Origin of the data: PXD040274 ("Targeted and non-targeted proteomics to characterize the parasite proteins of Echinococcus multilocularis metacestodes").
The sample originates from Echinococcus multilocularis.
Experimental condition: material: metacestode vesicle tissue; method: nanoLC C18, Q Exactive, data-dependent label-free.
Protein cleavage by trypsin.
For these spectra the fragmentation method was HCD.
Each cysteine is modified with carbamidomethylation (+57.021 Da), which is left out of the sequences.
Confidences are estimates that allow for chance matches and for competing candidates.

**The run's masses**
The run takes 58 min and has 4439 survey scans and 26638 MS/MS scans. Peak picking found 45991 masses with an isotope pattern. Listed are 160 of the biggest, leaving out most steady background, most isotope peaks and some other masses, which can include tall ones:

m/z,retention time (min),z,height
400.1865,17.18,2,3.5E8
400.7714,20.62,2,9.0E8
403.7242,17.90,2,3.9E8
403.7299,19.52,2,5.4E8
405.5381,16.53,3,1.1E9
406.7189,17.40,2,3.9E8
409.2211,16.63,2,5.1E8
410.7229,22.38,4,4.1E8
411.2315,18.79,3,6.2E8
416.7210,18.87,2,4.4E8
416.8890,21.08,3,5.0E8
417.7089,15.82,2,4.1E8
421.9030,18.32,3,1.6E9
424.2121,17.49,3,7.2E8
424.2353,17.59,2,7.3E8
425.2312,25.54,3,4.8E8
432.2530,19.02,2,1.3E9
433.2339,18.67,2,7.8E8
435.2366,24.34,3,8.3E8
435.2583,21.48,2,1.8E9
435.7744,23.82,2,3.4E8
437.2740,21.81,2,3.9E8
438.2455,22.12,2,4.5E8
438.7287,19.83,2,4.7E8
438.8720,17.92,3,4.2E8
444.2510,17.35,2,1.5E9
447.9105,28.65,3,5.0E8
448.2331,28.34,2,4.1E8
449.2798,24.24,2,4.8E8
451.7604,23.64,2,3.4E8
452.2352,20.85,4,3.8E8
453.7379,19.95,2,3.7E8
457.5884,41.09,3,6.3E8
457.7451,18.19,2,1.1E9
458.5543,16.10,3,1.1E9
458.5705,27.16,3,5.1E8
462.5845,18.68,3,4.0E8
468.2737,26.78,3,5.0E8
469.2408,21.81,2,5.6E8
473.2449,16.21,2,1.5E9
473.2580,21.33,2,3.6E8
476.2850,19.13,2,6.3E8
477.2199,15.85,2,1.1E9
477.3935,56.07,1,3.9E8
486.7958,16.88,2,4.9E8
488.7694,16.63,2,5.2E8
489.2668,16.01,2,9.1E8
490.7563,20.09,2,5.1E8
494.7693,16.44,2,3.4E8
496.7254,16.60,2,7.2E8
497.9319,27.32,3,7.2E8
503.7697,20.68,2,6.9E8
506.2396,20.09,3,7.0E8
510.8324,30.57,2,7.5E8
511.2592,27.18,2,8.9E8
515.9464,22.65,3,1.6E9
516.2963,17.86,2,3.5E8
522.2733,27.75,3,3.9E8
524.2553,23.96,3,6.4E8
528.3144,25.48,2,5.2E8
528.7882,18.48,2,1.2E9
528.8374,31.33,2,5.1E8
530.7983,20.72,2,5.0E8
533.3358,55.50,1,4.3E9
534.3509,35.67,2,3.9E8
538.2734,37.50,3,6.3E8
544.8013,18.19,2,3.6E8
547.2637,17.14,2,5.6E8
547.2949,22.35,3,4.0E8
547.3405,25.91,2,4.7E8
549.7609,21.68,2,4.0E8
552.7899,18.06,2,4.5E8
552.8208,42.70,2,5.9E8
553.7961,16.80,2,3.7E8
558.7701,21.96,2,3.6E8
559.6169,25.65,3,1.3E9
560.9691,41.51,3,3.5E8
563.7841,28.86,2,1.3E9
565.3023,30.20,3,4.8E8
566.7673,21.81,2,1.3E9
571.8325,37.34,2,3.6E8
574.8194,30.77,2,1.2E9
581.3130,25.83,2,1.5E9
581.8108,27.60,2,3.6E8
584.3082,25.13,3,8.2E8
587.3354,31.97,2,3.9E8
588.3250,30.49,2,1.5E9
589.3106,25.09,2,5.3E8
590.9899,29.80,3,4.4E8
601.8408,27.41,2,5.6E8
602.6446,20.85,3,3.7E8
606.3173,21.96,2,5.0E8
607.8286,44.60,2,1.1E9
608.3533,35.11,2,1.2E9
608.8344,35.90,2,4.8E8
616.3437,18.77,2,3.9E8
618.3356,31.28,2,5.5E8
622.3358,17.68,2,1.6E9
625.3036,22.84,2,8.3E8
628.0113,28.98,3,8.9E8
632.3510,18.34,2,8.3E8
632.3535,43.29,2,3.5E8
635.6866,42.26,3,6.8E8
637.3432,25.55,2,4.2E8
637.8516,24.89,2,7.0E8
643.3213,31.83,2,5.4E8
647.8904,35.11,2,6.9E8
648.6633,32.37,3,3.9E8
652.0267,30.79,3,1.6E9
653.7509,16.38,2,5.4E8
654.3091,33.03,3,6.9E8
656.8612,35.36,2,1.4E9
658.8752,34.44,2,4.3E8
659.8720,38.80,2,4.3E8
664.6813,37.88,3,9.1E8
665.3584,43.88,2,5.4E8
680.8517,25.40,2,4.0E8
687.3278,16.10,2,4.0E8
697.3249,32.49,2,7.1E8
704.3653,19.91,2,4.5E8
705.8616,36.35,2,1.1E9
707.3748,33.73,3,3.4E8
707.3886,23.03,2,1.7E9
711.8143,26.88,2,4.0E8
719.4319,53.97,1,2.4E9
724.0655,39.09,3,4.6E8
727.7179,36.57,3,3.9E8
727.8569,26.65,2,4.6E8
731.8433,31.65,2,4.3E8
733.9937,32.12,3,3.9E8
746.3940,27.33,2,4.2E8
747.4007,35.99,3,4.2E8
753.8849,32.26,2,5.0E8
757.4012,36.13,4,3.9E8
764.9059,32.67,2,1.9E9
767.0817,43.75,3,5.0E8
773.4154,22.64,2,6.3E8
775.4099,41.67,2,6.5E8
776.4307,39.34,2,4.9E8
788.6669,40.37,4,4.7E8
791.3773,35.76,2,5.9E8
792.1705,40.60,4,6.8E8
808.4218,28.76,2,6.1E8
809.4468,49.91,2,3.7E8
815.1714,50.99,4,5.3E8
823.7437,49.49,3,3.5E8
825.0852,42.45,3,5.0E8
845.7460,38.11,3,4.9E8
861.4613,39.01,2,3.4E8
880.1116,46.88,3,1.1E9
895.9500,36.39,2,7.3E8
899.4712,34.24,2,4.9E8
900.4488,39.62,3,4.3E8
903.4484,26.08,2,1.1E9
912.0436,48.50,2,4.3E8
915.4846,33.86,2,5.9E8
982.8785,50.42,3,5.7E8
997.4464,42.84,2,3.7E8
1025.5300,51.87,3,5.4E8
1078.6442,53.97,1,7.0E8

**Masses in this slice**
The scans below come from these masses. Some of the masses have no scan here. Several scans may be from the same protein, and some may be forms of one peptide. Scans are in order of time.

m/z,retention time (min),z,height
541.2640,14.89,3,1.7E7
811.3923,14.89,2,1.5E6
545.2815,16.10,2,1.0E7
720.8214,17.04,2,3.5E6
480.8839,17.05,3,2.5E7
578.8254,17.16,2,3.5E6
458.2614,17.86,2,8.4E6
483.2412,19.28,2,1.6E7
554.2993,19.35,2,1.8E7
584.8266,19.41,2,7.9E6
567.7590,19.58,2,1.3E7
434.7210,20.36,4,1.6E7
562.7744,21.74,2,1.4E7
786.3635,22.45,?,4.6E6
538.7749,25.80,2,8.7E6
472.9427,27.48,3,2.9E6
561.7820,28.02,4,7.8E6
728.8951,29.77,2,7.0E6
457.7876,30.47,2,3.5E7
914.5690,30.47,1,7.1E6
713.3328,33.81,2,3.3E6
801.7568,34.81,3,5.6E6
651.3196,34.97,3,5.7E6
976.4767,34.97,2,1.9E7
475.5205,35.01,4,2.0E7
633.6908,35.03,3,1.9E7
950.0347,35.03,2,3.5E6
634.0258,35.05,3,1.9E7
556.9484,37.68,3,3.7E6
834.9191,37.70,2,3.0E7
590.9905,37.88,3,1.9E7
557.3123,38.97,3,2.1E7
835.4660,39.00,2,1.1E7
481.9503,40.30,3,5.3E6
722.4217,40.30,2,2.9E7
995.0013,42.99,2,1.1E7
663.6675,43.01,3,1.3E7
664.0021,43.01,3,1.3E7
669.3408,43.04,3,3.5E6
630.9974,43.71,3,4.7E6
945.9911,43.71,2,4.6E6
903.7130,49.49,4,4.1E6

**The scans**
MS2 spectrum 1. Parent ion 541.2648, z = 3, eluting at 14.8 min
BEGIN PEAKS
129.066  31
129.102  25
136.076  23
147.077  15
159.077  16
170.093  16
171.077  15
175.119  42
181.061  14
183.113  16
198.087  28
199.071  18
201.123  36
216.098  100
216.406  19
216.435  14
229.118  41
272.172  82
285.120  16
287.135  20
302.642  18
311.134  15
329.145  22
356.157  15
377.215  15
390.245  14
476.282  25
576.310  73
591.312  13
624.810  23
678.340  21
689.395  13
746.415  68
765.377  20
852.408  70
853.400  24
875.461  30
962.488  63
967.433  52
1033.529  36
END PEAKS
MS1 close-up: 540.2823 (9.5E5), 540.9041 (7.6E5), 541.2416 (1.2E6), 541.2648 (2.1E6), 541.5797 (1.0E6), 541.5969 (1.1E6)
Top candidate: TNASGSAASEGIGESKR (prob. 0.99)
Source protein: Ubiquitin domain containing protein UBFD1 (EmuJ_000872200, A0A068Y8J2)
Peak identities:
y1: 175.119
y3: 390.245
y5: 576.310
y6: 689.395
y7: 746.415
y8: 875.461
y9: 962.488
y10: 1033.529
y13^2+: 624.810
b2: 216.098
b3: 287.135
b2-H2O: 198.087
b2-NH3: 199.071
b4-H2O: 356.157
internal-AS: 159.077

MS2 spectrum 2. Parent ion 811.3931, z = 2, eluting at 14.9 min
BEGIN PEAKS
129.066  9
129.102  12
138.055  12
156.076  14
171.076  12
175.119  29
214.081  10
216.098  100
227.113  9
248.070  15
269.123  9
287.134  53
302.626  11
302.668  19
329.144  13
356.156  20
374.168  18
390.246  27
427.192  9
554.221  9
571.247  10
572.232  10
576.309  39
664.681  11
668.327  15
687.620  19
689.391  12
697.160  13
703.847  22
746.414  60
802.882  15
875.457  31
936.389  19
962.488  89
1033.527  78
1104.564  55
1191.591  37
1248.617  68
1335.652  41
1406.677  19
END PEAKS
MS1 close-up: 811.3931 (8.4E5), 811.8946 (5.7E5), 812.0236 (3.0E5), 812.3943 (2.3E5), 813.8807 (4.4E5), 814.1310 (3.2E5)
The same neutral mass as scan 1, at another charge and at about the same time. The peaks in common include scan 1's y1, y3, y5, y6, y7, y8, y9 and y10.
Top candidate: TNASGSAASEGIGESKR (prob. 0.99)
Source protein: Ubiquitin domain containing protein UBFD1 (EmuJ_000872200, A0A068Y8J2)
Peak identities:
y1: 175.119
y3: 390.246
y5: 576.309
y6: 689.391
y7: 746.414
y8: 875.457
y9: 962.488
y10: 1033.527
y11: 1104.564
y12: 1191.591
y13: 1248.617
y14: 1335.652
y14^2+: 668.327
y15: 1406.677
y15^2+: 703.847
b2: 216.098
b3: 287.134
b4: 374.168
b3-H2O: 269.123
b4-H2O: 356.156
b7-H2O: 571.247
b7-NH3: 572.232
precursor-NH3^2+: 802.882

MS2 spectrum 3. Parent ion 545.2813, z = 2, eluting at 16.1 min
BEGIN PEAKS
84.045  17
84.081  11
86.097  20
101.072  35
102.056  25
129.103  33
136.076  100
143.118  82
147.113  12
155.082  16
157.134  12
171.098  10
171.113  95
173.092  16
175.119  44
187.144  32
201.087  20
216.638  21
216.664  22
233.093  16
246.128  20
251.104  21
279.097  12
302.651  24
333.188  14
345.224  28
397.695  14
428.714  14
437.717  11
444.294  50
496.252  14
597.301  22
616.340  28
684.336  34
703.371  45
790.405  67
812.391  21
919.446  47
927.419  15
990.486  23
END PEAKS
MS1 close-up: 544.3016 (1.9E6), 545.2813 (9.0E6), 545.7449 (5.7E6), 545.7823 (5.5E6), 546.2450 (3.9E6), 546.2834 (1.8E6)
Top candidate: VAESSGDVAVR (prob. 0.99)
Source protein: Ubiquitin domain containing protein UBFD1 (EmuJ_000872200, A0A068Y8J2)
Peak identities:
y1: 175.119
y3: 345.224
y4: 444.294
y6: 616.340
y7: 703.371
y8: 790.405
y9: 919.446
y10: 990.486
b2: 171.113
a2: 143.118
internal-AE-CO: 173.092
internal-AE: 201.087
E-H2O immonium: 84.045
E immonium: 102.056
Further peaks fit a co-eluting peptide: YDQSTYTGR, 2+, precursor 545.75. Ions: b2 279.097, y3 333.188, y4 496.252, y5 597.301, y7 812.391, y8 927.419

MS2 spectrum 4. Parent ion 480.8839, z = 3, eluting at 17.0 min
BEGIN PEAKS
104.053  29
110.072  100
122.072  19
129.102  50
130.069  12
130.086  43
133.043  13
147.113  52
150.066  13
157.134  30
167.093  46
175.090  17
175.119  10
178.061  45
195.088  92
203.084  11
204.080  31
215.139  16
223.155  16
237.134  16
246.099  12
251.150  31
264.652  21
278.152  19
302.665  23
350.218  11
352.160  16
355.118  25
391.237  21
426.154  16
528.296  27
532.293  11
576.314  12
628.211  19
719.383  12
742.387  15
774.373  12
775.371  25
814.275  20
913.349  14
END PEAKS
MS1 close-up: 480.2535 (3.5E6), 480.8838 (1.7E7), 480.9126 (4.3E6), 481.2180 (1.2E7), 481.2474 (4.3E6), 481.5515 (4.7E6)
Top candidate: GHCASDADVHLMK (prob. 0.99)
Source protein: Pyrroline-5-carboxylate reductase (EmuJ_000233100, A0A087W1J1)
Peak identities:
y1: 147.113
y2: 278.152
y3: 391.237
y4: 528.296
y4^2+: 264.652
y6: 742.387
b2: 195.088
b3: 355.118
b3^2+: 178.061
b4: 426.154
b6: 628.211
b8: 814.275
b9: 913.349
y1-H2O: 129.102
y1-NH3: 130.086
a2: 167.093
internal-HL-CO: 223.155
internal-VH: 237.134
internal-HL: 251.150
internal-VHL: 350.218
internal-DVH: 352.160
M immonium: 104.053
H immonium: 110.072
C(cam) immonium: 133.043

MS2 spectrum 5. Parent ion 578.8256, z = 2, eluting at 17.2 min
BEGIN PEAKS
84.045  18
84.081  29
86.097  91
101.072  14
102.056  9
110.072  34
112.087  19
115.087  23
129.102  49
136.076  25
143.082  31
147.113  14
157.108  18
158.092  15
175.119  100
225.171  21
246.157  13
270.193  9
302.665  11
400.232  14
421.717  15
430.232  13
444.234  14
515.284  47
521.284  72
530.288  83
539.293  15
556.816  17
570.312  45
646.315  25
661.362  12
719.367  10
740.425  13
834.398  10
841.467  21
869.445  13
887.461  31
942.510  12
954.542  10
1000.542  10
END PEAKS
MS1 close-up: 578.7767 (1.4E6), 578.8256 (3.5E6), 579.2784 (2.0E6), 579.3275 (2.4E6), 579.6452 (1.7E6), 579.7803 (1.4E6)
Top candidate: RLPETGNTLR (prob. 0.99)
Source protein: Synembryn A (EmuJ_000736200, A0A068YC68)
Peak identities:
y1: 175.119
y6: 661.362
y8: 887.461
y8^2+: 444.234
y9: 1000.542
b2: 270.193
b8: 869.445
y1-H2O: 157.108
y1-NH3: 158.092
precursor-NH3^2+: 570.312
E-H2O immonium: 84.045
L/I immonium: 86.097
E immonium: 102.056
R-NH3 immonium: 112.087

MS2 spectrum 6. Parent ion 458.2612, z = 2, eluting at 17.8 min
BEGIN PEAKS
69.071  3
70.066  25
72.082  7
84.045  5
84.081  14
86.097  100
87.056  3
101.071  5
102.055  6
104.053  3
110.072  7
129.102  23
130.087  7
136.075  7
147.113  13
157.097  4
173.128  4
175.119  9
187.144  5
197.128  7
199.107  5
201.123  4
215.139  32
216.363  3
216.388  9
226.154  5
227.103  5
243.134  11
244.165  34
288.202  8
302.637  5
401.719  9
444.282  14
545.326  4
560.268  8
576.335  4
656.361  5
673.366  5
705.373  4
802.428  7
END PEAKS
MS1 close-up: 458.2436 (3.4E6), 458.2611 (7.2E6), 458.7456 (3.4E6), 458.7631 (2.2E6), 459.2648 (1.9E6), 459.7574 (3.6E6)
Top candidate: IEQTPSLK (prob. 0.99)
Source protein: Ectonucleotide pyrophosphatase:phosphodiesterase (EmuJ_001136200, A0A068YFN7)
Peak identities:
y1: 147.113
y4: 444.282
y5: 545.326
y7: 802.428
y7^2+: 401.719
b2: 243.134
y1-H2O: 129.102
y1-NH3: 130.087
y6-NH3: 656.361
a2: 215.139
internal-SL-CO: 173.128
internal-TP: 199.107
internal-SL: 201.123
P immonium: 70.066
E-H2O immonium: 84.045
K-NH3 immonium: 84.081
L/I immonium: 86.097
Q immonium: 101.071
E immonium: 102.055

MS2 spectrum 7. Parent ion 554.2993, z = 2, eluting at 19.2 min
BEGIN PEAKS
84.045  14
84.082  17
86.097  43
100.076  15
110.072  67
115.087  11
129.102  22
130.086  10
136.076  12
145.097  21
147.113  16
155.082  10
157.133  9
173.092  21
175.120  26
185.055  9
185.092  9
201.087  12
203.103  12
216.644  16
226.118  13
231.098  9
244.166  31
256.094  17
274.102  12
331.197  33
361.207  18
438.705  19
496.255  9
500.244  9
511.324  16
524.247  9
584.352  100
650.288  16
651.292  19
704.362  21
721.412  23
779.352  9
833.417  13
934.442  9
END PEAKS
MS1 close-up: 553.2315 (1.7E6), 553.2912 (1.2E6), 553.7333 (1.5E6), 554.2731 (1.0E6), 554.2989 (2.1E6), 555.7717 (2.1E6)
Top candidate: DTGLHPAQLR (prob. 0.90)
Source protein: Pyrroline-5-carboxylate reductase (EmuJ_000233100, A0A087W1J1)
Peak identities:
y1: 175.120
y5: 584.352
y6: 721.412
y6^2+: 361.207
b3: 274.102
b5: 524.247
b3-H2O: 256.094
a5: 496.255
Q-NH3 immonium: 84.045
L/I immonium: 86.097
H immonium: 110.072

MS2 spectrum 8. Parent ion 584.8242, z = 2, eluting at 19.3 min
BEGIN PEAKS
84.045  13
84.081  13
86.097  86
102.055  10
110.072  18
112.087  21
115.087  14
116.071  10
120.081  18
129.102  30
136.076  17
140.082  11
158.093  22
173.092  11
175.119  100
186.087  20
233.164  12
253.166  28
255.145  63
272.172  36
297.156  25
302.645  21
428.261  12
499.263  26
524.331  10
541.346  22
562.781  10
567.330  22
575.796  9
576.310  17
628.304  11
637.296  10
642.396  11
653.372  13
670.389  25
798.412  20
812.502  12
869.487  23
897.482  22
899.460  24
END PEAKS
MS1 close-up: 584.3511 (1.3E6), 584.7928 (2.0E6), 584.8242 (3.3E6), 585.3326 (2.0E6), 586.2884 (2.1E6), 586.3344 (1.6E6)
Top candidate: IRNDELGVPR (prob. 0.99)
Source protein: Pyrroline-5-carboxylate reductase (EmuJ_000233100, A0A087W1J1)
Peak identities:
y1: 175.119
y2: 272.172
y4: 428.261
y5: 541.346
y6: 670.389
y8: 899.460
b4: 499.263
b5: 628.304
b7: 798.412
b8: 897.482
y1-NH3: 158.093
y2-NH3: 255.145
b2-NH3: 253.166
a8: 869.487
precursor-NH3^2+: 576.310
E-H2O immonium: 84.045
L/I immonium: 86.097
E immonium: 102.055
R-NH3 immonium: 112.087

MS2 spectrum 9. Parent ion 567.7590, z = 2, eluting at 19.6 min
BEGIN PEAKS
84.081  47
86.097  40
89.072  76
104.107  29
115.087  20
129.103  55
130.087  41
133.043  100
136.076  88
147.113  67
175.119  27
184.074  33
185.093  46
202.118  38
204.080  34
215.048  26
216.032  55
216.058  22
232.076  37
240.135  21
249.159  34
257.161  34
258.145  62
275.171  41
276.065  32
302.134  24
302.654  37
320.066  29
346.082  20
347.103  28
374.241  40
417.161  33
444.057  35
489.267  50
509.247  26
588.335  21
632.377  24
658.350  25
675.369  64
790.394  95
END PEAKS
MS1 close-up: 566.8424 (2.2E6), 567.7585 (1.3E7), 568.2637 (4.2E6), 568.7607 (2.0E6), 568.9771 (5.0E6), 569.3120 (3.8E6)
Top candidate: (ac)-AACDSVDVQK (prob. 0.99)
Source protein: Pyrroline-5-carboxylate reductase (EmuJ_000233100, A0A087W1J1)
Peak identities:
y1: 147.113
y2: 275.171
y3: 374.241
y4: 489.267
y5: 588.335
y6: 675.369
y7: 790.394
b2: 185.093
y1-H2O: 129.103
y1-NH3: 130.087
y2-H2O: 257.161
y2-NH3: 258.145
internal-DSV: 302.134
internal-ACD: 347.103
internal-DSVD: 417.161
K-NH3 immonium: 84.081
C(cam) immonium: 133.043

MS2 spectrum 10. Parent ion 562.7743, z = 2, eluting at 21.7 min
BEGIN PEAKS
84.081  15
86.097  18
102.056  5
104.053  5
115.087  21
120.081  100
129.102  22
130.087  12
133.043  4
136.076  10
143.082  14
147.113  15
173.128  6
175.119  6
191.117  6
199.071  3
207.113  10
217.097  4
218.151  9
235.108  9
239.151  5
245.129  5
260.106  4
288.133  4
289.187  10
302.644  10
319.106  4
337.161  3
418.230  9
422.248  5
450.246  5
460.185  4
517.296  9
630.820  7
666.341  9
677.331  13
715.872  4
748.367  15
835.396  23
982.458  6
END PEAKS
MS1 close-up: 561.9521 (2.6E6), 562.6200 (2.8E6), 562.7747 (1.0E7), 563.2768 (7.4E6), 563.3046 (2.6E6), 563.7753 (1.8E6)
Top candidate: AAFSACVEAAK (prob. 0.99)
Source protein: Pyrroline-5-carboxylate reductase (EmuJ_000233100, A0A087W1J1)
Peak identities:
y1: 147.113
y2: 218.151
y3: 289.187
y4: 418.230
y5: 517.296
y6: 677.331
y7: 748.367
y8: 835.396
y9: 982.458
b2: 143.082
y1-H2O: 129.102
y1-NH3: 130.087
a2: 115.087
internal-FS-CO: 207.113
internal-FS-H2O: 217.097
internal-FS: 235.108
internal-CV: 260.106
internal-SAC: 319.106
internal-ACVE: 460.185
K-NH3 immonium: 84.081
E immonium: 102.056
F immonium: 120.081
C(cam) immonium: 133.043

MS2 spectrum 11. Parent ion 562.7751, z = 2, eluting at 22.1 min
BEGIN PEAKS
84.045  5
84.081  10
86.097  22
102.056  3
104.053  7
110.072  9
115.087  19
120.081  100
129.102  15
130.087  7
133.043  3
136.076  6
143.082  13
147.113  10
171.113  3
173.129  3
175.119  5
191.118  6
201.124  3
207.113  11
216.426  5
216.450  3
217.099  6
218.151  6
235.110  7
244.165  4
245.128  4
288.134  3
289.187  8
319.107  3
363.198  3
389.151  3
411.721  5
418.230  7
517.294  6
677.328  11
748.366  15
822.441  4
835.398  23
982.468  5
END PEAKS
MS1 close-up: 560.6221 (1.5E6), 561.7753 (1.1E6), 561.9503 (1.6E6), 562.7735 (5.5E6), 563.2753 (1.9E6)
Same precursor as scan 10 and at about the same time. Shared peaks include scan 10's y2, y3, y4, y5, y6, y7, y8 and y9.
Top candidate: AAFSACVEAAK (prob. 0.99)
Source protein: Pyrroline-5-carboxylate reductase (EmuJ_000233100, A0A087W1J1)
Peak identities:
y1: 147.113
y2: 218.151
y3: 289.187
y4: 418.230
y5: 517.294
y6: 677.328
y7: 748.366
y8: 835.398
y9: 982.468
b2: 143.082
y1-H2O: 129.102
y1-NH3: 130.087
y2-NH3: 201.124
a2: 115.087
internal-FS-CO: 207.113
internal-FS-H2O: 217.099
internal-FS: 235.110
internal-SAC: 319.107
internal-CVE: 389.151
E-H2O immonium: 84.045
K-NH3 immonium: 84.081
E immonium: 102.056
F immonium: 120.081
C(cam) immonium: 133.043

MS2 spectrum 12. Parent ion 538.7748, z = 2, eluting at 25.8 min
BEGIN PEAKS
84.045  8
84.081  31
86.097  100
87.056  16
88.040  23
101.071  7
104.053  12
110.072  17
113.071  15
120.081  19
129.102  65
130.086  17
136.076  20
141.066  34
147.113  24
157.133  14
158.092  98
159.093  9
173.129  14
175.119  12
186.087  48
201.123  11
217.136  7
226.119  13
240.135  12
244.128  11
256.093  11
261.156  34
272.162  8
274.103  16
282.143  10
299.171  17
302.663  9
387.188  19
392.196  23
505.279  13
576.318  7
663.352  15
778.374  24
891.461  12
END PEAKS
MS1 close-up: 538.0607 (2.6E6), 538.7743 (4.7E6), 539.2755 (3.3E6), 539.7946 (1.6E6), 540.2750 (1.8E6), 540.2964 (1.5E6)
Top candidate: NALDSALMNK (prob. 0.99)
Source protein: Charged multivesicular body protein 4b (EmuJ_001133200, A0A068YGA3)
Peak identities:
y1: 147.113
y2: 261.156
y3: 392.196
y4: 505.279
y5: 576.318
y6: 663.352
y7: 778.374
y8: 891.461
b2: 186.087
b3: 299.171
y1-H2O: 129.102
y1-NH3: 130.086
y2-NH3: 244.128
b3-NH3: 282.143
a1: 87.056
a2: 158.092
internal-DSA-H2O: 256.093
internal-SAL: 272.162
internal-DSA: 274.103
internal-ALDS: 387.188
K-NH3 immonium: 84.081
L/I immonium: 86.097
D immonium: 88.040
M immonium: 104.053

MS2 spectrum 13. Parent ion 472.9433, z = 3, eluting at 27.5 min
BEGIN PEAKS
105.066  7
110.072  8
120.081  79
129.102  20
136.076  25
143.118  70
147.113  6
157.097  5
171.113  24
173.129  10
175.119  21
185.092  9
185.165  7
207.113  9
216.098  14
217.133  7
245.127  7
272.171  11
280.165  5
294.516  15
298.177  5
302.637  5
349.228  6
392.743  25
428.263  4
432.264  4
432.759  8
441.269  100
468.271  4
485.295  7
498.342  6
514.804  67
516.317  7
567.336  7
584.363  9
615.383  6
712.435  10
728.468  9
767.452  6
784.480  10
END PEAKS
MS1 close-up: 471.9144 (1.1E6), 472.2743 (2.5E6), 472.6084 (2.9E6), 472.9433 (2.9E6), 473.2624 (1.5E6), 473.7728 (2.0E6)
Top candidate: none found

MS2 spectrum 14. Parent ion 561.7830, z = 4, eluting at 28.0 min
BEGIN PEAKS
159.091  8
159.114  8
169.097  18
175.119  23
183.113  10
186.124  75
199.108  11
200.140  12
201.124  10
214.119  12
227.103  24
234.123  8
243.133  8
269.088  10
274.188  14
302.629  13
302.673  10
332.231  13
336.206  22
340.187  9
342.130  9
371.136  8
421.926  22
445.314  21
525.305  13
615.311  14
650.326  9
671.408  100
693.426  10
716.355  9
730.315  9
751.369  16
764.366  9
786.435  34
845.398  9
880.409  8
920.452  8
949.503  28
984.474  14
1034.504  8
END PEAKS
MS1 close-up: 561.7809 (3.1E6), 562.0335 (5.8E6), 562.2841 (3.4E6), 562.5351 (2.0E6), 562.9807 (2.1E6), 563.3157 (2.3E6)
Top candidate: NVENHGLVGNNFYDPELGKK (prob. 0.90)
Source protein: Ectonucleotide pyrophosphatase:phosphodiesterase (EmuJ_001136200, A0A068YFN7)
Peak identities:
y3: 332.231
y4: 445.314
y6: 671.408
y6^2+: 336.206
y7: 786.435
y8: 949.503
b2: 214.119
b7: 764.366
b9: 920.452
b10: 1034.504
a2: 186.124
internal-PE-CO: 199.108
internal-PE: 227.103
internal-EL: 243.133
internal-PEL: 340.187
internal-DPE: 342.130
internal-PELGK: 525.305

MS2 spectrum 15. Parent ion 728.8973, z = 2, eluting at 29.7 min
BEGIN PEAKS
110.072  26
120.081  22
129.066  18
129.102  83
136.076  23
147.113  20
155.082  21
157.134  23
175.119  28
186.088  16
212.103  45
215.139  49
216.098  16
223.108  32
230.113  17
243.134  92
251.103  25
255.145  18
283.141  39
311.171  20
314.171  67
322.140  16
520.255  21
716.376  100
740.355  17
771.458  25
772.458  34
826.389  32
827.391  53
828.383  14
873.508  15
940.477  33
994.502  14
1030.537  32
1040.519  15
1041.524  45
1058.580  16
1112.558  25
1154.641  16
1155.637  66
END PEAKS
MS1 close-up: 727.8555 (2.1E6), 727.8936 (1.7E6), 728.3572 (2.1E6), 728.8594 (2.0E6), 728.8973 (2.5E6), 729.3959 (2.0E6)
Top candidate: LEAITNVPVNMQK (prob. 0.99)
Source protein: Ubiquitin domain containing protein UBFD1 (EmuJ_000872200, A0A068Y8J2)
Peak identities:
y1: 147.113
y4: 520.255
y6: 716.376
y9: 1030.537
b2: 243.134
b3: 314.171
y1-H2O: 129.102
a2: 215.139
internal-NVP: 311.171

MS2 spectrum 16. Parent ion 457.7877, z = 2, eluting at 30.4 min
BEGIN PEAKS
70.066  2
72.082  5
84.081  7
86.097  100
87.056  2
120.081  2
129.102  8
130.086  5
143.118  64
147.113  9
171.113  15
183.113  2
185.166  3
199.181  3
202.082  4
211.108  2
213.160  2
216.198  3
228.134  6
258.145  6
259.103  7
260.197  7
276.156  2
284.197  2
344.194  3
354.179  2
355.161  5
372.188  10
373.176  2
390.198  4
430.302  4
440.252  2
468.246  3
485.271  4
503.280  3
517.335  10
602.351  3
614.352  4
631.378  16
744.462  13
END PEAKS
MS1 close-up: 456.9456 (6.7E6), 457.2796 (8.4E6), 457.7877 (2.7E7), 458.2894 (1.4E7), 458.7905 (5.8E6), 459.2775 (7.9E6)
Top candidate: GLLNSGLIK (prob. 0.99)
Source protein: Pyrroline-5-carboxylate reductase (EmuJ_000233100, A0A087W1J1)
Peak identities:
y1: 147.113
y2: 260.197
y4: 430.302
y5: 517.335
y6: 631.378
y7: 744.462
b2: 171.113
b3: 284.197
b5: 485.271
y1-H2O: 129.102
y1-NH3: 130.086
y6-NH3: 614.352
b5-NH3: 468.246
a2: 143.118
internal-NS: 202.082
internal-LN: 228.134
internal-SGL: 258.145
internal-NSG: 259.103
internal-LNSG: 372.188
K-NH3 immonium: 84.081
L/I immonium: 86.097
N immonium: 87.056

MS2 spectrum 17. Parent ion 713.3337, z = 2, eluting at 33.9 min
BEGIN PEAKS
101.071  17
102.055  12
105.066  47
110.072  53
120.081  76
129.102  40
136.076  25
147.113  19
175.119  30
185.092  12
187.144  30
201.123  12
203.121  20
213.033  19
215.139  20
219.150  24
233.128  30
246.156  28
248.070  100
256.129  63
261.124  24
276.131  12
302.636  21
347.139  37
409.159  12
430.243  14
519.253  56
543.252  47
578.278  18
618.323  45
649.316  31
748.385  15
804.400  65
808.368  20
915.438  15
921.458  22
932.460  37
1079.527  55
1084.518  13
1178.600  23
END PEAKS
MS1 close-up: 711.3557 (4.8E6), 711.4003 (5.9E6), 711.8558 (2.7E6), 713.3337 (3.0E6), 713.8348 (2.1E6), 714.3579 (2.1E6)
Top candidate: SCVFQWVGSEAR (prob. 0.99)
Source protein: Ectonucleotide pyrophosphatase:phosphodiesterase (EmuJ_001136200, A0A068YFN7)
Peak identities:
y1: 175.119
y2: 246.156
y5: 519.253
y6: 618.323
y7: 804.400
y8: 932.460
y9: 1079.527
y10: 1178.600
b2: 248.070
b3: 347.139
y8-NH3: 915.438
Q immonium: 101.071
E immonium: 102.055
F immonium: 120.081

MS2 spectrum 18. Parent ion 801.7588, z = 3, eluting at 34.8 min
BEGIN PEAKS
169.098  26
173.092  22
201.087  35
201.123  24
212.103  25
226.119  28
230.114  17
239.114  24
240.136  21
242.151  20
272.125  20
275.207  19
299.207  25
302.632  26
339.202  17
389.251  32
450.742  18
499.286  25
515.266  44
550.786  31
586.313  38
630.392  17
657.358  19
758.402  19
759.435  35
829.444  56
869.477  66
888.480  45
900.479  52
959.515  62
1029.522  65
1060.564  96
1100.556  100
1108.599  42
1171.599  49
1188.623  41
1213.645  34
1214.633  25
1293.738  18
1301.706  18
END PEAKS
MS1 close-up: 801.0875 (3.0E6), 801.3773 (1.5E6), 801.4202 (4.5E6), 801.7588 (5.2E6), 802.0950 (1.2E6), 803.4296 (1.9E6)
Top candidate: KAVTQETAAEALQTAEEQLNKK via the M+2 peak (prob. 0.99)
Source protein: Charged multivesicular body protein 4b (EmuJ_001133200, A0A068YGA3)
Peak identities:
y2: 275.207
y3: 389.251
y5: 630.392
y6: 759.435
y7: 888.480
y8: 959.515
y9: 1060.564
y10: 1188.623
y11: 1301.706
b3: 299.207
b6: 657.358
b7: 758.402
b8: 829.444
b9: 900.479
b9^2+: 450.742
b10: 1029.522
b10^2+: 515.266
b11: 1100.556
b11^2+: 550.786
b12: 1213.645
y10-NH3: 1171.599
internal-TA: 173.092
internal-AE: 201.087
internal-VT: 201.123
internal-TQ-H2O: 212.103
internal-TQ: 230.114
internal-LQ: 242.151
internal-AAE: 272.125

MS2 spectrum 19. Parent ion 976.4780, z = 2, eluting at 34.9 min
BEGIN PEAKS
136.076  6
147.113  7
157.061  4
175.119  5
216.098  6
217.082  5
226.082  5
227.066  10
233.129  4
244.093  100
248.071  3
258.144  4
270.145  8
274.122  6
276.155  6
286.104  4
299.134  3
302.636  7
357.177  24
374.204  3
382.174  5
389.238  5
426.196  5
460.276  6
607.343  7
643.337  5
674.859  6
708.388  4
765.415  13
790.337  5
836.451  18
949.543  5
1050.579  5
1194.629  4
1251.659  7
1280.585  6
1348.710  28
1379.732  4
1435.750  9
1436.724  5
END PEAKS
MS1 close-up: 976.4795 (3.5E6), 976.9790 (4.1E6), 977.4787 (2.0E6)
Top candidate: DQICSPGGSTIAGTFALEK (prob. 0.99)
Source protein: Pyrroline-5-carboxylate reductase (EmuJ_000233100, A0A087W1J1)
Peak identities:
y1: 147.113
y2: 276.155
y3: 389.238
y4: 460.276
y5: 607.343
y6: 708.388
y7: 765.415
y8: 836.451
y9: 949.543
y10: 1050.579
y12: 1194.629
y13: 1251.659
y14: 1348.710
y14^2+: 674.859
y15: 1435.750
b2: 244.093
b3: 357.177
y2-H2O: 258.144
b2-H2O: 226.082
b2-NH3: 227.066
a2: 216.098
internal-CS: 248.071
internal-IC: 274.122
internal-SPGG: 299.134

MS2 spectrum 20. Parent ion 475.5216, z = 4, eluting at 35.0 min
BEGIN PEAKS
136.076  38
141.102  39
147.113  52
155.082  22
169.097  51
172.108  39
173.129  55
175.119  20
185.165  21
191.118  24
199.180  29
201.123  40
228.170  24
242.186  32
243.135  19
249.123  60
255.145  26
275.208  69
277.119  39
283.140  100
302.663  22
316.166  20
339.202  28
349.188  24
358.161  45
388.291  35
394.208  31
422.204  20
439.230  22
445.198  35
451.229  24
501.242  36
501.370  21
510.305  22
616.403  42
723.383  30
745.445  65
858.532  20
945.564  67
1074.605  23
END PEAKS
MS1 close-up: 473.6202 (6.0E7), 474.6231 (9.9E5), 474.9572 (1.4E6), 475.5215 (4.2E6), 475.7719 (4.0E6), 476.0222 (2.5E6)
Top candidate: VKPGQPAFESLEDIIKK (prob. 0.99)
Source protein: Pyrroline-5-carboxylate reductase (EmuJ_000233100, A0A087W1J1)
Peak identities:
y1: 147.113
y2: 275.208
y3: 388.291
y5: 616.403
y6: 745.445
y7: 858.532
y8: 945.564
y9: 1074.605
b2: 228.170
b5: 510.305
internal-PGQ: 283.140
internal-PAF: 316.166
internal-LED: 358.161
internal-PGQPA: 451.229

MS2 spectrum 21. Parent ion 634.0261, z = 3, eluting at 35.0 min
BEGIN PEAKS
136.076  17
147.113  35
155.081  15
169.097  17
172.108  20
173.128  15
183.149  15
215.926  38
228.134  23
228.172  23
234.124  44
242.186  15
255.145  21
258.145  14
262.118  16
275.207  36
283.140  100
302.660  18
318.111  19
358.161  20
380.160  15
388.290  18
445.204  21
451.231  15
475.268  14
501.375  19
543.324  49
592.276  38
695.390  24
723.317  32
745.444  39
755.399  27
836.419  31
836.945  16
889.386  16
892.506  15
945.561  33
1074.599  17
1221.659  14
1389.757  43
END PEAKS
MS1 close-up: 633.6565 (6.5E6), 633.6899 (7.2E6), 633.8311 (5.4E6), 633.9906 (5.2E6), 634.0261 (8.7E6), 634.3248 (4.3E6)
Top candidate: VKPGQPAFESLEDIIKK via the M+1 peak (prob. 0.98)
Source protein: Pyrroline-5-carboxylate reductase (EmuJ_000233100, A0A087W1J1)
Peak identities:
y1: 147.113
y2: 275.207
y3: 388.290
y4: 501.375
y6: 745.444
y8: 945.561
y9: 1074.599
y10: 1221.659
y12: 1389.757
y12^2+: 695.390
b2: 228.172
internal-PGQ: 283.140
internal-LED: 358.161
internal-PAFE: 445.204
internal-PGQPA: 451.231

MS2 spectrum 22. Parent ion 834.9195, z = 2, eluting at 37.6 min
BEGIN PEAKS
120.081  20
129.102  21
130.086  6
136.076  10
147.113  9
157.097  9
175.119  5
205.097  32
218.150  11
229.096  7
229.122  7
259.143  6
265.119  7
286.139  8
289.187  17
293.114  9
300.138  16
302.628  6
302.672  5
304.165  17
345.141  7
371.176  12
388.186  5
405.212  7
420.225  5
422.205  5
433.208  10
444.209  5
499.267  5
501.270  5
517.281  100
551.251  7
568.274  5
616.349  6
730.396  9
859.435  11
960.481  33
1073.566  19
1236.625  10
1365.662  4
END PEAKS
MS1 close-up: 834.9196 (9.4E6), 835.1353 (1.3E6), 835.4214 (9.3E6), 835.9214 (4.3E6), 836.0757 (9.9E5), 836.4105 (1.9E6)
Top candidate: FGVEYLTENVPMAAK (prob. 0.99)
Source protein: Pyrroline-5-carboxylate reductase (EmuJ_000233100, A0A087W1J1)
Peak identities:
y1: 147.113
y2: 218.150
y3: 289.187
y4: 420.225
y5: 517.281
y6: 616.349
y7: 730.396
y8: 859.435
y9: 960.481
y10: 1073.566
y11: 1236.625
y12: 1365.662
b2: 205.097
b3: 304.165
b4: 433.208
y1-H2O: 129.102
y1-NH3: 130.086
a4: 405.212
internal-GV: 157.097
internal-EY-CO: 265.119
internal-GVE: 286.139
internal-EY: 293.114
internal-PMA: 300.138
internal-TEN: 345.141
internal-PMAA: 371.176
internal-TENV: 444.209
F immonium: 120.081
Y immonium: 136.076

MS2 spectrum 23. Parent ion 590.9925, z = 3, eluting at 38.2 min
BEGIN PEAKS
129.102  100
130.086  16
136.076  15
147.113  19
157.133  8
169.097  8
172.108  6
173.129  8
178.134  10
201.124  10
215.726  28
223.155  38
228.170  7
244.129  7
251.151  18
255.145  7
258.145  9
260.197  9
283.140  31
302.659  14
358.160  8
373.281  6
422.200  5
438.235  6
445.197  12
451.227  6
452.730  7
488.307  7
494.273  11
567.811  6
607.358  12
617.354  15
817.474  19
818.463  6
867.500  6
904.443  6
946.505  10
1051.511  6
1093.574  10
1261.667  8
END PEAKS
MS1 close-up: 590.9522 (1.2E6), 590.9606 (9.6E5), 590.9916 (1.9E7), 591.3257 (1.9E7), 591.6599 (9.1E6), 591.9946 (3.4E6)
Relative to scan 20, the neutral mass is about 128.10 Da lighter. The peaks in common include scan 20's b2 and y1. Moved by the same mass: scan 20's y3 to 260.197 (y2 here), y5 to 488.307 (y4 here), y6 to 617.354 (y5 here), y8 to 817.474 (y7 here), y9 to 946.505 (y8 here).
Top candidate: VKPGQPAFESLEDIIK (prob. 0.99)
Source protein: Pyrroline-5-carboxylate reductase (EmuJ_000233100, A0A087W1J1)
Peak identities:
y1: 147.113
y2: 260.197
y3: 373.281
y4: 488.307
y5: 617.354
y7: 817.474
y8: 946.505
y9: 1093.574
y11: 1261.667
b2: 228.170
b6: 607.358
y1-H2O: 129.102
y1-NH3: 130.086
internal-PGQ: 283.140
internal-LED: 358.160
internal-SLED: 445.197
internal-PGQPA: 451.227

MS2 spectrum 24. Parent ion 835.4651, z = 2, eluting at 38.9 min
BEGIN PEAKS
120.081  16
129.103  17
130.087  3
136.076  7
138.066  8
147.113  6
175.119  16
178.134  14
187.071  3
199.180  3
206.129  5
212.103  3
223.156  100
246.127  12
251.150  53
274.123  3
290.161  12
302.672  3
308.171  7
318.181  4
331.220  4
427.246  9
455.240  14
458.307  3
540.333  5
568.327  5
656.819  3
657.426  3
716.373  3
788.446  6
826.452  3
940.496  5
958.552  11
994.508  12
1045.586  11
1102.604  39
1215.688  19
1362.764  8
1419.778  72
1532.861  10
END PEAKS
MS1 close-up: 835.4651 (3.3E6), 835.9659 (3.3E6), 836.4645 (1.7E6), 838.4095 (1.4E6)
Top candidate: HIGFLGSGLMAQGIIR (prob. 0.99)
Source protein: Pyrroline-5-carboxylate reductase (EmuJ_000233100, A0A087W1J1)
Peak identities:
y1: 175.119
y4: 458.307
y7: 788.446
y9: 958.552
y10: 1045.586
y11: 1102.604
y12: 1215.688
y13: 1362.764
y14: 1419.778
y15: 1532.861
b2: 251.150
b3: 308.171
b4: 455.240
b5: 568.327
b3-H2O: 290.161
a2: 223.156
a4: 427.246
a5: 540.333
precursor-H2O^2+: 826.452
internal-IGF: 318.181
F immonium: 120.081

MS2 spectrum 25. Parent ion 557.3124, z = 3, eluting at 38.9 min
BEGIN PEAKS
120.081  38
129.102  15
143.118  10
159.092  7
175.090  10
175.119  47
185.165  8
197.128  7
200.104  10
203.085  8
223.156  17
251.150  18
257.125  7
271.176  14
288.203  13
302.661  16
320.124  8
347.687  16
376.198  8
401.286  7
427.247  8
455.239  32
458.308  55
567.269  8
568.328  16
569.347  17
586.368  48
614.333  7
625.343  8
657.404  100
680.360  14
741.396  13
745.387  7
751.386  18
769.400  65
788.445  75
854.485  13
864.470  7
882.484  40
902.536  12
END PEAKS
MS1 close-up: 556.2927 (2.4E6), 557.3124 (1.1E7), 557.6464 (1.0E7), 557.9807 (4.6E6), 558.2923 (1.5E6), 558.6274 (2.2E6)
Same neutral mass as scan 24, at another charge and at about the same time. The peaks in common include that scan's b2, b4, b5, y1, y4 and y7.
Top candidate: HIGFLGSGLMAQGIIR (prob. 0.99)
Source protein: Pyrroline-5-carboxylate reductase (EmuJ_000233100, A0A087W1J1)
Peak identities:
y1: 175.119
y2: 288.203
y3: 401.286
y4: 458.308
y5: 586.368
y6: 657.404
y7: 788.445
b2: 251.150
b4: 455.239
b5: 568.328
b6: 625.343
b8: 769.400
b9: 882.484
y2-NH3: 271.176
b7-H2O^2+: 347.687
b8-H2O: 751.386
b8-H2O^2+: 376.198
b9-H2O: 864.470
a2: 223.156
a4: 427.247
a9: 854.485
internal-MA-CO: 175.090
internal-AQ: 200.104
internal-MA: 203.085
internal-AQG: 257.125
F immonium: 120.081

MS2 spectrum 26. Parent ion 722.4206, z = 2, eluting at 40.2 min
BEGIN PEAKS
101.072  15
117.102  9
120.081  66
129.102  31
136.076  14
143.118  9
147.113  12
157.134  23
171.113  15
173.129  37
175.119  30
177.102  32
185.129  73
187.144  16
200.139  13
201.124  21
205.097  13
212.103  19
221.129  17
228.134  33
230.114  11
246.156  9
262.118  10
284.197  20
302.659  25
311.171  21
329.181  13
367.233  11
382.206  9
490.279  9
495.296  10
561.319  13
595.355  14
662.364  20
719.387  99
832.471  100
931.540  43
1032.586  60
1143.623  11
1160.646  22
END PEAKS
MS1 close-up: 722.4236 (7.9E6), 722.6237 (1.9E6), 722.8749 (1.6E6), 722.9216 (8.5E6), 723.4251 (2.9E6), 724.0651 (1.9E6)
Top candidate: LAVQTVLGTAMLAR (prob. 0.99)
Source protein: Pyrroline-5-carboxylate reductase (EmuJ_000233100, A0A087W1J1)
Peak identities:
y1: 175.119
y2: 246.156
y4: 490.279
y5: 561.319
y6: 662.364
y7: 719.387
y8: 832.471
y9: 931.540
y10: 1032.586
y11: 1160.646
b2: 185.129
b3: 284.197
y11-NH3: 1143.623
b5-H2O: 495.296
a2: 157.134
internal-AV-CO: 143.118
internal-AV: 171.113
internal-TV-CO: 173.129
internal-VQ-CO: 200.139
internal-TV: 201.124
internal-QT-H2O: 212.103
internal-VQ: 228.134
internal-QT: 230.114
internal-VQT-H2O: 311.171
internal-VQT: 329.181
Q immonium: 101.072

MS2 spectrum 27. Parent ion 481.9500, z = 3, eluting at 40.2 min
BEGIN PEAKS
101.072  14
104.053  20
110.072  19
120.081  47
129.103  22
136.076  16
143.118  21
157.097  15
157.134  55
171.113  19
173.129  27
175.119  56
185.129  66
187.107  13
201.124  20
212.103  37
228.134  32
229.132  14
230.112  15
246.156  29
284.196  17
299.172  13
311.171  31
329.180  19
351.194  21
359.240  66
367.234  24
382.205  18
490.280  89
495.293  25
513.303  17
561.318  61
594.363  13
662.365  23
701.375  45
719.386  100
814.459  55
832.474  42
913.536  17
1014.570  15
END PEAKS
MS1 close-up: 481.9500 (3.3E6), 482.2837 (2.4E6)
Same neutral mass as scan 26, in a different charge state and at about the same time. Shared peaks include that scan's b3, y1, y2, y4, y5, y6, y7 and y8.
Top candidate: LAVQTVLGTAMLAR (prob. 0.99)
Source protein: Pyrroline-5-carboxylate reductase (EmuJ_000233100, A0A087W1J1)
Peak identities:
y1: 175.119
y2: 246.156
y3: 359.240
y4: 490.280
y5: 561.318
y6: 662.365
y7: 719.386
y8: 832.474
b2: 185.129
b3: 284.196
b5: 513.303
y2-NH3: 229.132
y7-H2O: 701.375
y7-H2O^2+: 351.194
y8-H2O: 814.459
y9-H2O: 913.536
y10-H2O: 1014.570
b5-H2O: 495.293
b6-H2O: 594.363
a2: 157.134
internal-AV-CO: 143.118
internal-AV: 171.113
internal-TV-CO: 173.129
internal-TV: 201.124
internal-QT-H2O: 212.103
internal-VQ: 228.134
internal-QT: 230.112
internal-AVQ: 299.172
internal-VQT-H2O: 311.171
internal-VQT: 329.180
Q immonium: 101.072
M immonium: 104.053

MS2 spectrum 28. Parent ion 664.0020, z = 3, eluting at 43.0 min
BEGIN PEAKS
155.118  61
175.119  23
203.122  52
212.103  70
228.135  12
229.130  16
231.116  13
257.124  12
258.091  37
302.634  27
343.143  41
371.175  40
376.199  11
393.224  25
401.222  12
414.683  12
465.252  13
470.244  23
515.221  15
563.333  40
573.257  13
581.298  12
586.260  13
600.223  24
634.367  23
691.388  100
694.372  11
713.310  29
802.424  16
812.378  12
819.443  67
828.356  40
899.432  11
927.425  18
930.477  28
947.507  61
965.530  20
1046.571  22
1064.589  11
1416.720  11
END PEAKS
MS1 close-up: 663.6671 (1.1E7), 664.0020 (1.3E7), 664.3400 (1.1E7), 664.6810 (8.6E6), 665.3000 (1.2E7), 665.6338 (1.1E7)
Top candidate: VMPNMPCLVQQGAGIFAR via the M+1 peak (prob. 0.99)
Source protein: Pyrroline-5-carboxylate reductase (EmuJ_000233100, A0A087W1J1)
Peak identities:
y1: 175.119
y3: 393.224
y5: 563.333
y6: 634.367
y7: 691.388
y8: 819.443
y9: 947.507
y10: 1046.571
y13: 1416.720
b2: 231.116
b5: 573.257
y2-NH3: 229.130
y3-NH3: 376.199
y8-NH3: 802.424
y9-NH3: 930.477
a2: 203.122
internal-PN: 212.103
internal-VQ: 228.135
internal-QQ: 257.124
internal-PC: 258.091
internal-MPN: 343.143
internal-PCL: 371.175
internal-PCLV: 470.244
internal-PNMPC: 600.223
internal-PNMPCL: 713.310

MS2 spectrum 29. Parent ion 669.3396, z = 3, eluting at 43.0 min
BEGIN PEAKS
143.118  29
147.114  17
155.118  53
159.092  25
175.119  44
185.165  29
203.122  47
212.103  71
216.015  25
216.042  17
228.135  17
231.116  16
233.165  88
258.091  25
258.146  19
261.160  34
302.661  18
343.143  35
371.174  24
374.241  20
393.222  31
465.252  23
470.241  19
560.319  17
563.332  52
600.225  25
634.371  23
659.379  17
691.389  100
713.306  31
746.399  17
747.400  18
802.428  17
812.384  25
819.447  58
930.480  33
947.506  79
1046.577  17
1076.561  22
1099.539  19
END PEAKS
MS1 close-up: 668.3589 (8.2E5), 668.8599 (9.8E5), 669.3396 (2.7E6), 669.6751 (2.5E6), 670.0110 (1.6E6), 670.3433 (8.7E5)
Top candidate: VMPNM(ox)PCLVQQGAGIFAR via the M+1 peak (prob. 0.85)
Source protein: Pyrroline-5-carboxylate reductase (EmuJ_000233100, A0A087W1J1)
Peak identities:
y1: 175.119
y3: 393.222
y5: 563.332
y6: 634.371
y7: 691.389
y8: 819.447
y9: 947.506
y10: 1046.577
b2: 231.116
y8-NH3: 802.428
y9-NH3: 930.480
a2: 203.122
internal-MPN: 343.143
internal-PCL: 371.174
internal-PCLV: 470.241

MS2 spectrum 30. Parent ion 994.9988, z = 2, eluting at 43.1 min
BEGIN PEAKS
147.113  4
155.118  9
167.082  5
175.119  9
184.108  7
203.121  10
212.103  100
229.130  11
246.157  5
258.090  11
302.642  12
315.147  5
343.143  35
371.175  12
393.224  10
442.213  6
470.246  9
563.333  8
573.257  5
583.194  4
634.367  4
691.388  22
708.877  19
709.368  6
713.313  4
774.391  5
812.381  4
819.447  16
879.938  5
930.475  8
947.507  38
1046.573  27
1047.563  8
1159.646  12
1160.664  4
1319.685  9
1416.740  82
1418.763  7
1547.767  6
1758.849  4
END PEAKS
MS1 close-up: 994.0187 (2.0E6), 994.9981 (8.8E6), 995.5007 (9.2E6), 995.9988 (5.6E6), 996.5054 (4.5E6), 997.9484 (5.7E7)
Top candidate: VMPNMPCLVQQGAGIFAR (prob. 0.99)
Source protein: Pyrroline-5-carboxylate reductase (EmuJ_000233100, A0A087W1J1)
Peak identities:
y1: 175.119
y2: 246.157
y3: 393.224
y5: 563.333
y6: 634.367
y7: 691.388
y8: 819.447
y9: 947.507
y10: 1046.573
y11: 1159.646
y12: 1319.685
y13: 1416.740
y13^2+: 708.877
y14: 1547.767
y14^2+: 774.391
y16: 1758.849
y16^2+: 879.938
b4: 442.213
b5: 573.257
y2-NH3: 229.130
y9-NH3: 930.475
a2: 203.121
internal-PN-CO: 184.108
internal-PN: 212.103
internal-PC: 258.090
internal-MPN: 343.143
internal-PCL: 371.175
internal-PCLV: 470.246
internal-PNMPCL: 713.313

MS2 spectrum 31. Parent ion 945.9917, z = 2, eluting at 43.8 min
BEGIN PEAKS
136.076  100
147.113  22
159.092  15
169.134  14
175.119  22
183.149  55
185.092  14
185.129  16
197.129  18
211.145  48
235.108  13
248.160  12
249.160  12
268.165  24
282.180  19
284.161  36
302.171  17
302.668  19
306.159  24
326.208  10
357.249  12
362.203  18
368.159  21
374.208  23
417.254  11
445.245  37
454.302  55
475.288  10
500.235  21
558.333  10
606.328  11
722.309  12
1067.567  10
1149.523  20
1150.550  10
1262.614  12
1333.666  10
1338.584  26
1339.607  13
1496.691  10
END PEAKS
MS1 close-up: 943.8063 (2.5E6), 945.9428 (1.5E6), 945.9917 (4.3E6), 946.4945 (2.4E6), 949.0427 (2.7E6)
Top candidate: IAPIYAIADNGWMINTK (prob. 0.99)
Source protein: Ectonucleotide pyrophosphatase:phosphodiesterase (EmuJ_001136200, A0A068YFN7)
Peak identities:
y1: 147.113
y2: 248.160
y3: 362.203
y4: 475.288
y5: 606.328
y10: 1149.523
y11: 1262.614
y12: 1333.666
y13: 1496.691
b2: 185.129
b3: 282.180
b5: 558.333
internal-PIY: 374.208
internal-APIY: 445.245
Y immonium: 136.076
W immonium: 159.092

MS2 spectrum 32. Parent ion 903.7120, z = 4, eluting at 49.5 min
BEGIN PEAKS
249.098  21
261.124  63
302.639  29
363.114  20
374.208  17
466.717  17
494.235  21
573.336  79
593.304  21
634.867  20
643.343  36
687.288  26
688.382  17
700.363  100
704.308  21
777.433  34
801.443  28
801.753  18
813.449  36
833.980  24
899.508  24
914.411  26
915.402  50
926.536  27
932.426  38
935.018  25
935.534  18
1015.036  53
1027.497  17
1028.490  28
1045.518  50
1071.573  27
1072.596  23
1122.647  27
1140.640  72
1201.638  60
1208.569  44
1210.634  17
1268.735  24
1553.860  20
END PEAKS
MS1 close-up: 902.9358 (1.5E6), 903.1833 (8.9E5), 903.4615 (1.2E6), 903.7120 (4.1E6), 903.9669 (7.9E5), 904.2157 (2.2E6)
Top candidate: QHFYQIDLYPYICAMLGLDKPNKIDGLIDR via the M+2 peak (prob. 0.90)
Source protein: Ectonucleotide pyrophosphatase:phosphodiesterase (EmuJ_001136200, A0A068YFN7)
Peak identities:
y5: 573.336
y7: 801.443
y10: 1140.640
y11: 1268.735
y11^2+: 634.867
y14: 1553.860
y14^2+: 777.433
y15^2+: 833.980
y16^2+: 899.508
y17^2+: 935.018
y18^2+: 1015.036
y19^2+: 1071.573
y21^2+: 1201.638
b5: 704.308
b7: 932.426
b7^2+: 466.717
b8: 1045.518
b9: 1208.569
y10-H2O: 1122.647
b2-NH3: 249.098
b5-NH3: 687.288
b7-H2O: 914.411
b7-NH3: 915.402
b8-H2O: 1027.497
b8-NH3: 1028.490
internal-YP: 261.124
internal-CAM: 363.114
internal-LYP: 374.208

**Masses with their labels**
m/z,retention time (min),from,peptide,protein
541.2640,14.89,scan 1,TNASGSAASEGIGESKR,Ubiquitin domain containing protein UBFD1 (A0A068Y8J2)
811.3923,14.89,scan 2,TNASGSAASEGIGESKR,Ubiquitin domain containing protein UBFD1 (A0A068Y8J2)
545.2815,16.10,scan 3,VAESSGDVAVR,Ubiquitin domain containing protein UBFD1 (A0A068Y8J2)
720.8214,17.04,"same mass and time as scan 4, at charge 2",GHCASDADVHLMK,Pyrroline-5-carboxylate reductase (A0A087W1J1)
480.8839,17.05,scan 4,GHCASDADVHLMK,Pyrroline-5-carboxylate reductase (A0A087W1J1)
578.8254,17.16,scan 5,RLPETGNTLR,Synembryn A (A0A068YC68)
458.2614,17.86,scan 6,IEQTPSLK,Ectonucleotide pyrophosphatase:phosphodiesterase (A0A068YFN7)
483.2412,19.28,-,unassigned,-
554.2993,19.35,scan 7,DTGLHPAQLR,Pyrroline-5-carboxylate reductase (A0A087W1J1)
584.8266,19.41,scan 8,IRNDELGVPR,Pyrroline-5-carboxylate reductase (A0A087W1J1)
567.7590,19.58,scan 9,(ac)-AACDSVDVQK,Pyrroline-5-carboxylate reductase (A0A087W1J1)
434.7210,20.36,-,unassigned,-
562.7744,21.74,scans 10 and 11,AAFSACVEAAK,Pyrroline-5-carboxylate reductase (A0A087W1J1)
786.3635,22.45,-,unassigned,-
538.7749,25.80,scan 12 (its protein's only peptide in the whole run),NALDSALMNK,Charged multivesicular body protein 4b (A0A068YGA3) (rests on one peptide)
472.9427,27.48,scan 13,unassigned,-
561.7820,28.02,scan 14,NVENHGLVGNNFYDPELGKK,Ectonucleotide pyrophosphatase:phosphodiesterase (A0A068YFN7)
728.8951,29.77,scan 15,LEAITNVPVNMQK,Ubiquitin domain containing protein UBFD1 (A0A068Y8J2)
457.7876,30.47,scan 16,GLLNSGLIK,Pyrroline-5-carboxylate reductase (A0A087W1J1)
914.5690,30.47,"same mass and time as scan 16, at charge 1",GLLNSGLIK,Pyrroline-5-carboxylate reductase (A0A087W1J1)
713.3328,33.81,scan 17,SCVFQWVGSEAR,Ectonucleotide pyrophosphatase:phosphodiesterase (A0A068YFN7)
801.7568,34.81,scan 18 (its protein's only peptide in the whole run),KAVTQETAAEALQTAEEQLNKK via the M+2 peak,Charged multivesicular body protein 4b (A0A068YGA3) (rests on one peptide)
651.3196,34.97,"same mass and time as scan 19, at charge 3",DQICSPGGSTIAGTFALEK,Pyrroline-5-carboxylate reductase (A0A087W1J1)
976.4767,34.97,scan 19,DQICSPGGSTIAGTFALEK,Pyrroline-5-carboxylate reductase (A0A087W1J1)
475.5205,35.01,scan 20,VKPGQPAFESLEDIIKK,Pyrroline-5-carboxylate reductase (A0A087W1J1)
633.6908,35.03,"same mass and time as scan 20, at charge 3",VKPGQPAFESLEDIIKK,Pyrroline-5-carboxylate reductase (A0A087W1J1)
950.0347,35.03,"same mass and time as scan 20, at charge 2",VKPGQPAFESLEDIIKK,Pyrroline-5-carboxylate reductase (A0A087W1J1)
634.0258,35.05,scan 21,VKPGQPAFESLEDIIKK via the M+1 peak,Pyrroline-5-carboxylate reductase (A0A087W1J1)
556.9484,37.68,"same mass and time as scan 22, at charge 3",FGVEYLTENVPMAAK,Pyrroline-5-carboxylate reductase (A0A087W1J1)
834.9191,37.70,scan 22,FGVEYLTENVPMAAK,Pyrroline-5-carboxylate reductase (A0A087W1J1)
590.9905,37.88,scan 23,VKPGQPAFESLEDIIK,Pyrroline-5-carboxylate reductase (A0A087W1J1)
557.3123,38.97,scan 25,HIGFLGSGLMAQGIIR,Pyrroline-5-carboxylate reductase (A0A087W1J1)
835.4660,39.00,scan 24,HIGFLGSGLMAQGIIR,Pyrroline-5-carboxylate reductase (A0A087W1J1)
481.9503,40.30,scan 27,LAVQTVLGTAMLAR,Pyrroline-5-carboxylate reductase (A0A087W1J1)
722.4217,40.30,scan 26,LAVQTVLGTAMLAR,Pyrroline-5-carboxylate reductase (A0A087W1J1)
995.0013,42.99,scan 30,VMPNMPCLVQQGAGIFAR,Pyrroline-5-carboxylate reductase (A0A087W1J1)
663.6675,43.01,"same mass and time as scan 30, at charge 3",VMPNMPCLVQQGAGIFAR,Pyrroline-5-carboxylate reductase (A0A087W1J1)
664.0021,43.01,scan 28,VMPNMPCLVQQGAGIFAR via the M+1 peak,Pyrroline-5-carboxylate reductase (A0A087W1J1)
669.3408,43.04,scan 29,VMPNM(ox)PCLVQQGAGIFAR via the M+1 peak,Pyrroline-5-carboxylate reductase (A0A087W1J1)
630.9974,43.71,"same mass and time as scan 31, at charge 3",IAPIYAIADNGWMINTK,Ectonucleotide pyrophosphatase:phosphodiesterase (A0A068YFN7)
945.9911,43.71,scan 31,IAPIYAIADNGWMINTK,Ectonucleotide pyrophosphatase:phosphodiesterase (A0A068YFN7)
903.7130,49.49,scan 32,QHFYQIDLYPYICAMLGLDKPNKIDGLIDR via the M+2 peak,Ectonucleotide pyrophosphatase:phosphodiesterase (A0A068YFN7)

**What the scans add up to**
- Scans 1, 2, 3 and 15: 3 peptides of Ubiquitin domain containing protein UBFD1 (EmuJ_000872200, A0A068Y8J2). These scans cover residues 27-54 and 81-93 of its 281 residues.
- Scans 4, 7, 8, 9, 10, 11, 16, 19, 20, 21, 22, 23, 24, 25, 26, 27, 28, 29 and 30: 13 peptides of Pyrroline-5-carboxylate reductase (EmuJ_000233100, A0A087W1J1). These scans cover residues 2-11, 17-41, 51-82, 136-166, 222-264 and 269-289 of its 290 residues.
- Scans 6, 14, 17, 31 and 32: 5 peptides of Ectonucleotide pyrophosphatase:phosphodiesterase (EmuJ_001136200, A0A068YFN7). These scans cover residues 83-102, 136-147, 224-231, 321-337 and 375-404 of its 431 residues.
- Scans 12 and 18: 2 peptides of Charged multivesicular body protein 4b (EmuJ_001133200, A0A068YGA3). These scans cover residues 13-34 and 89-98 of its 216 residues.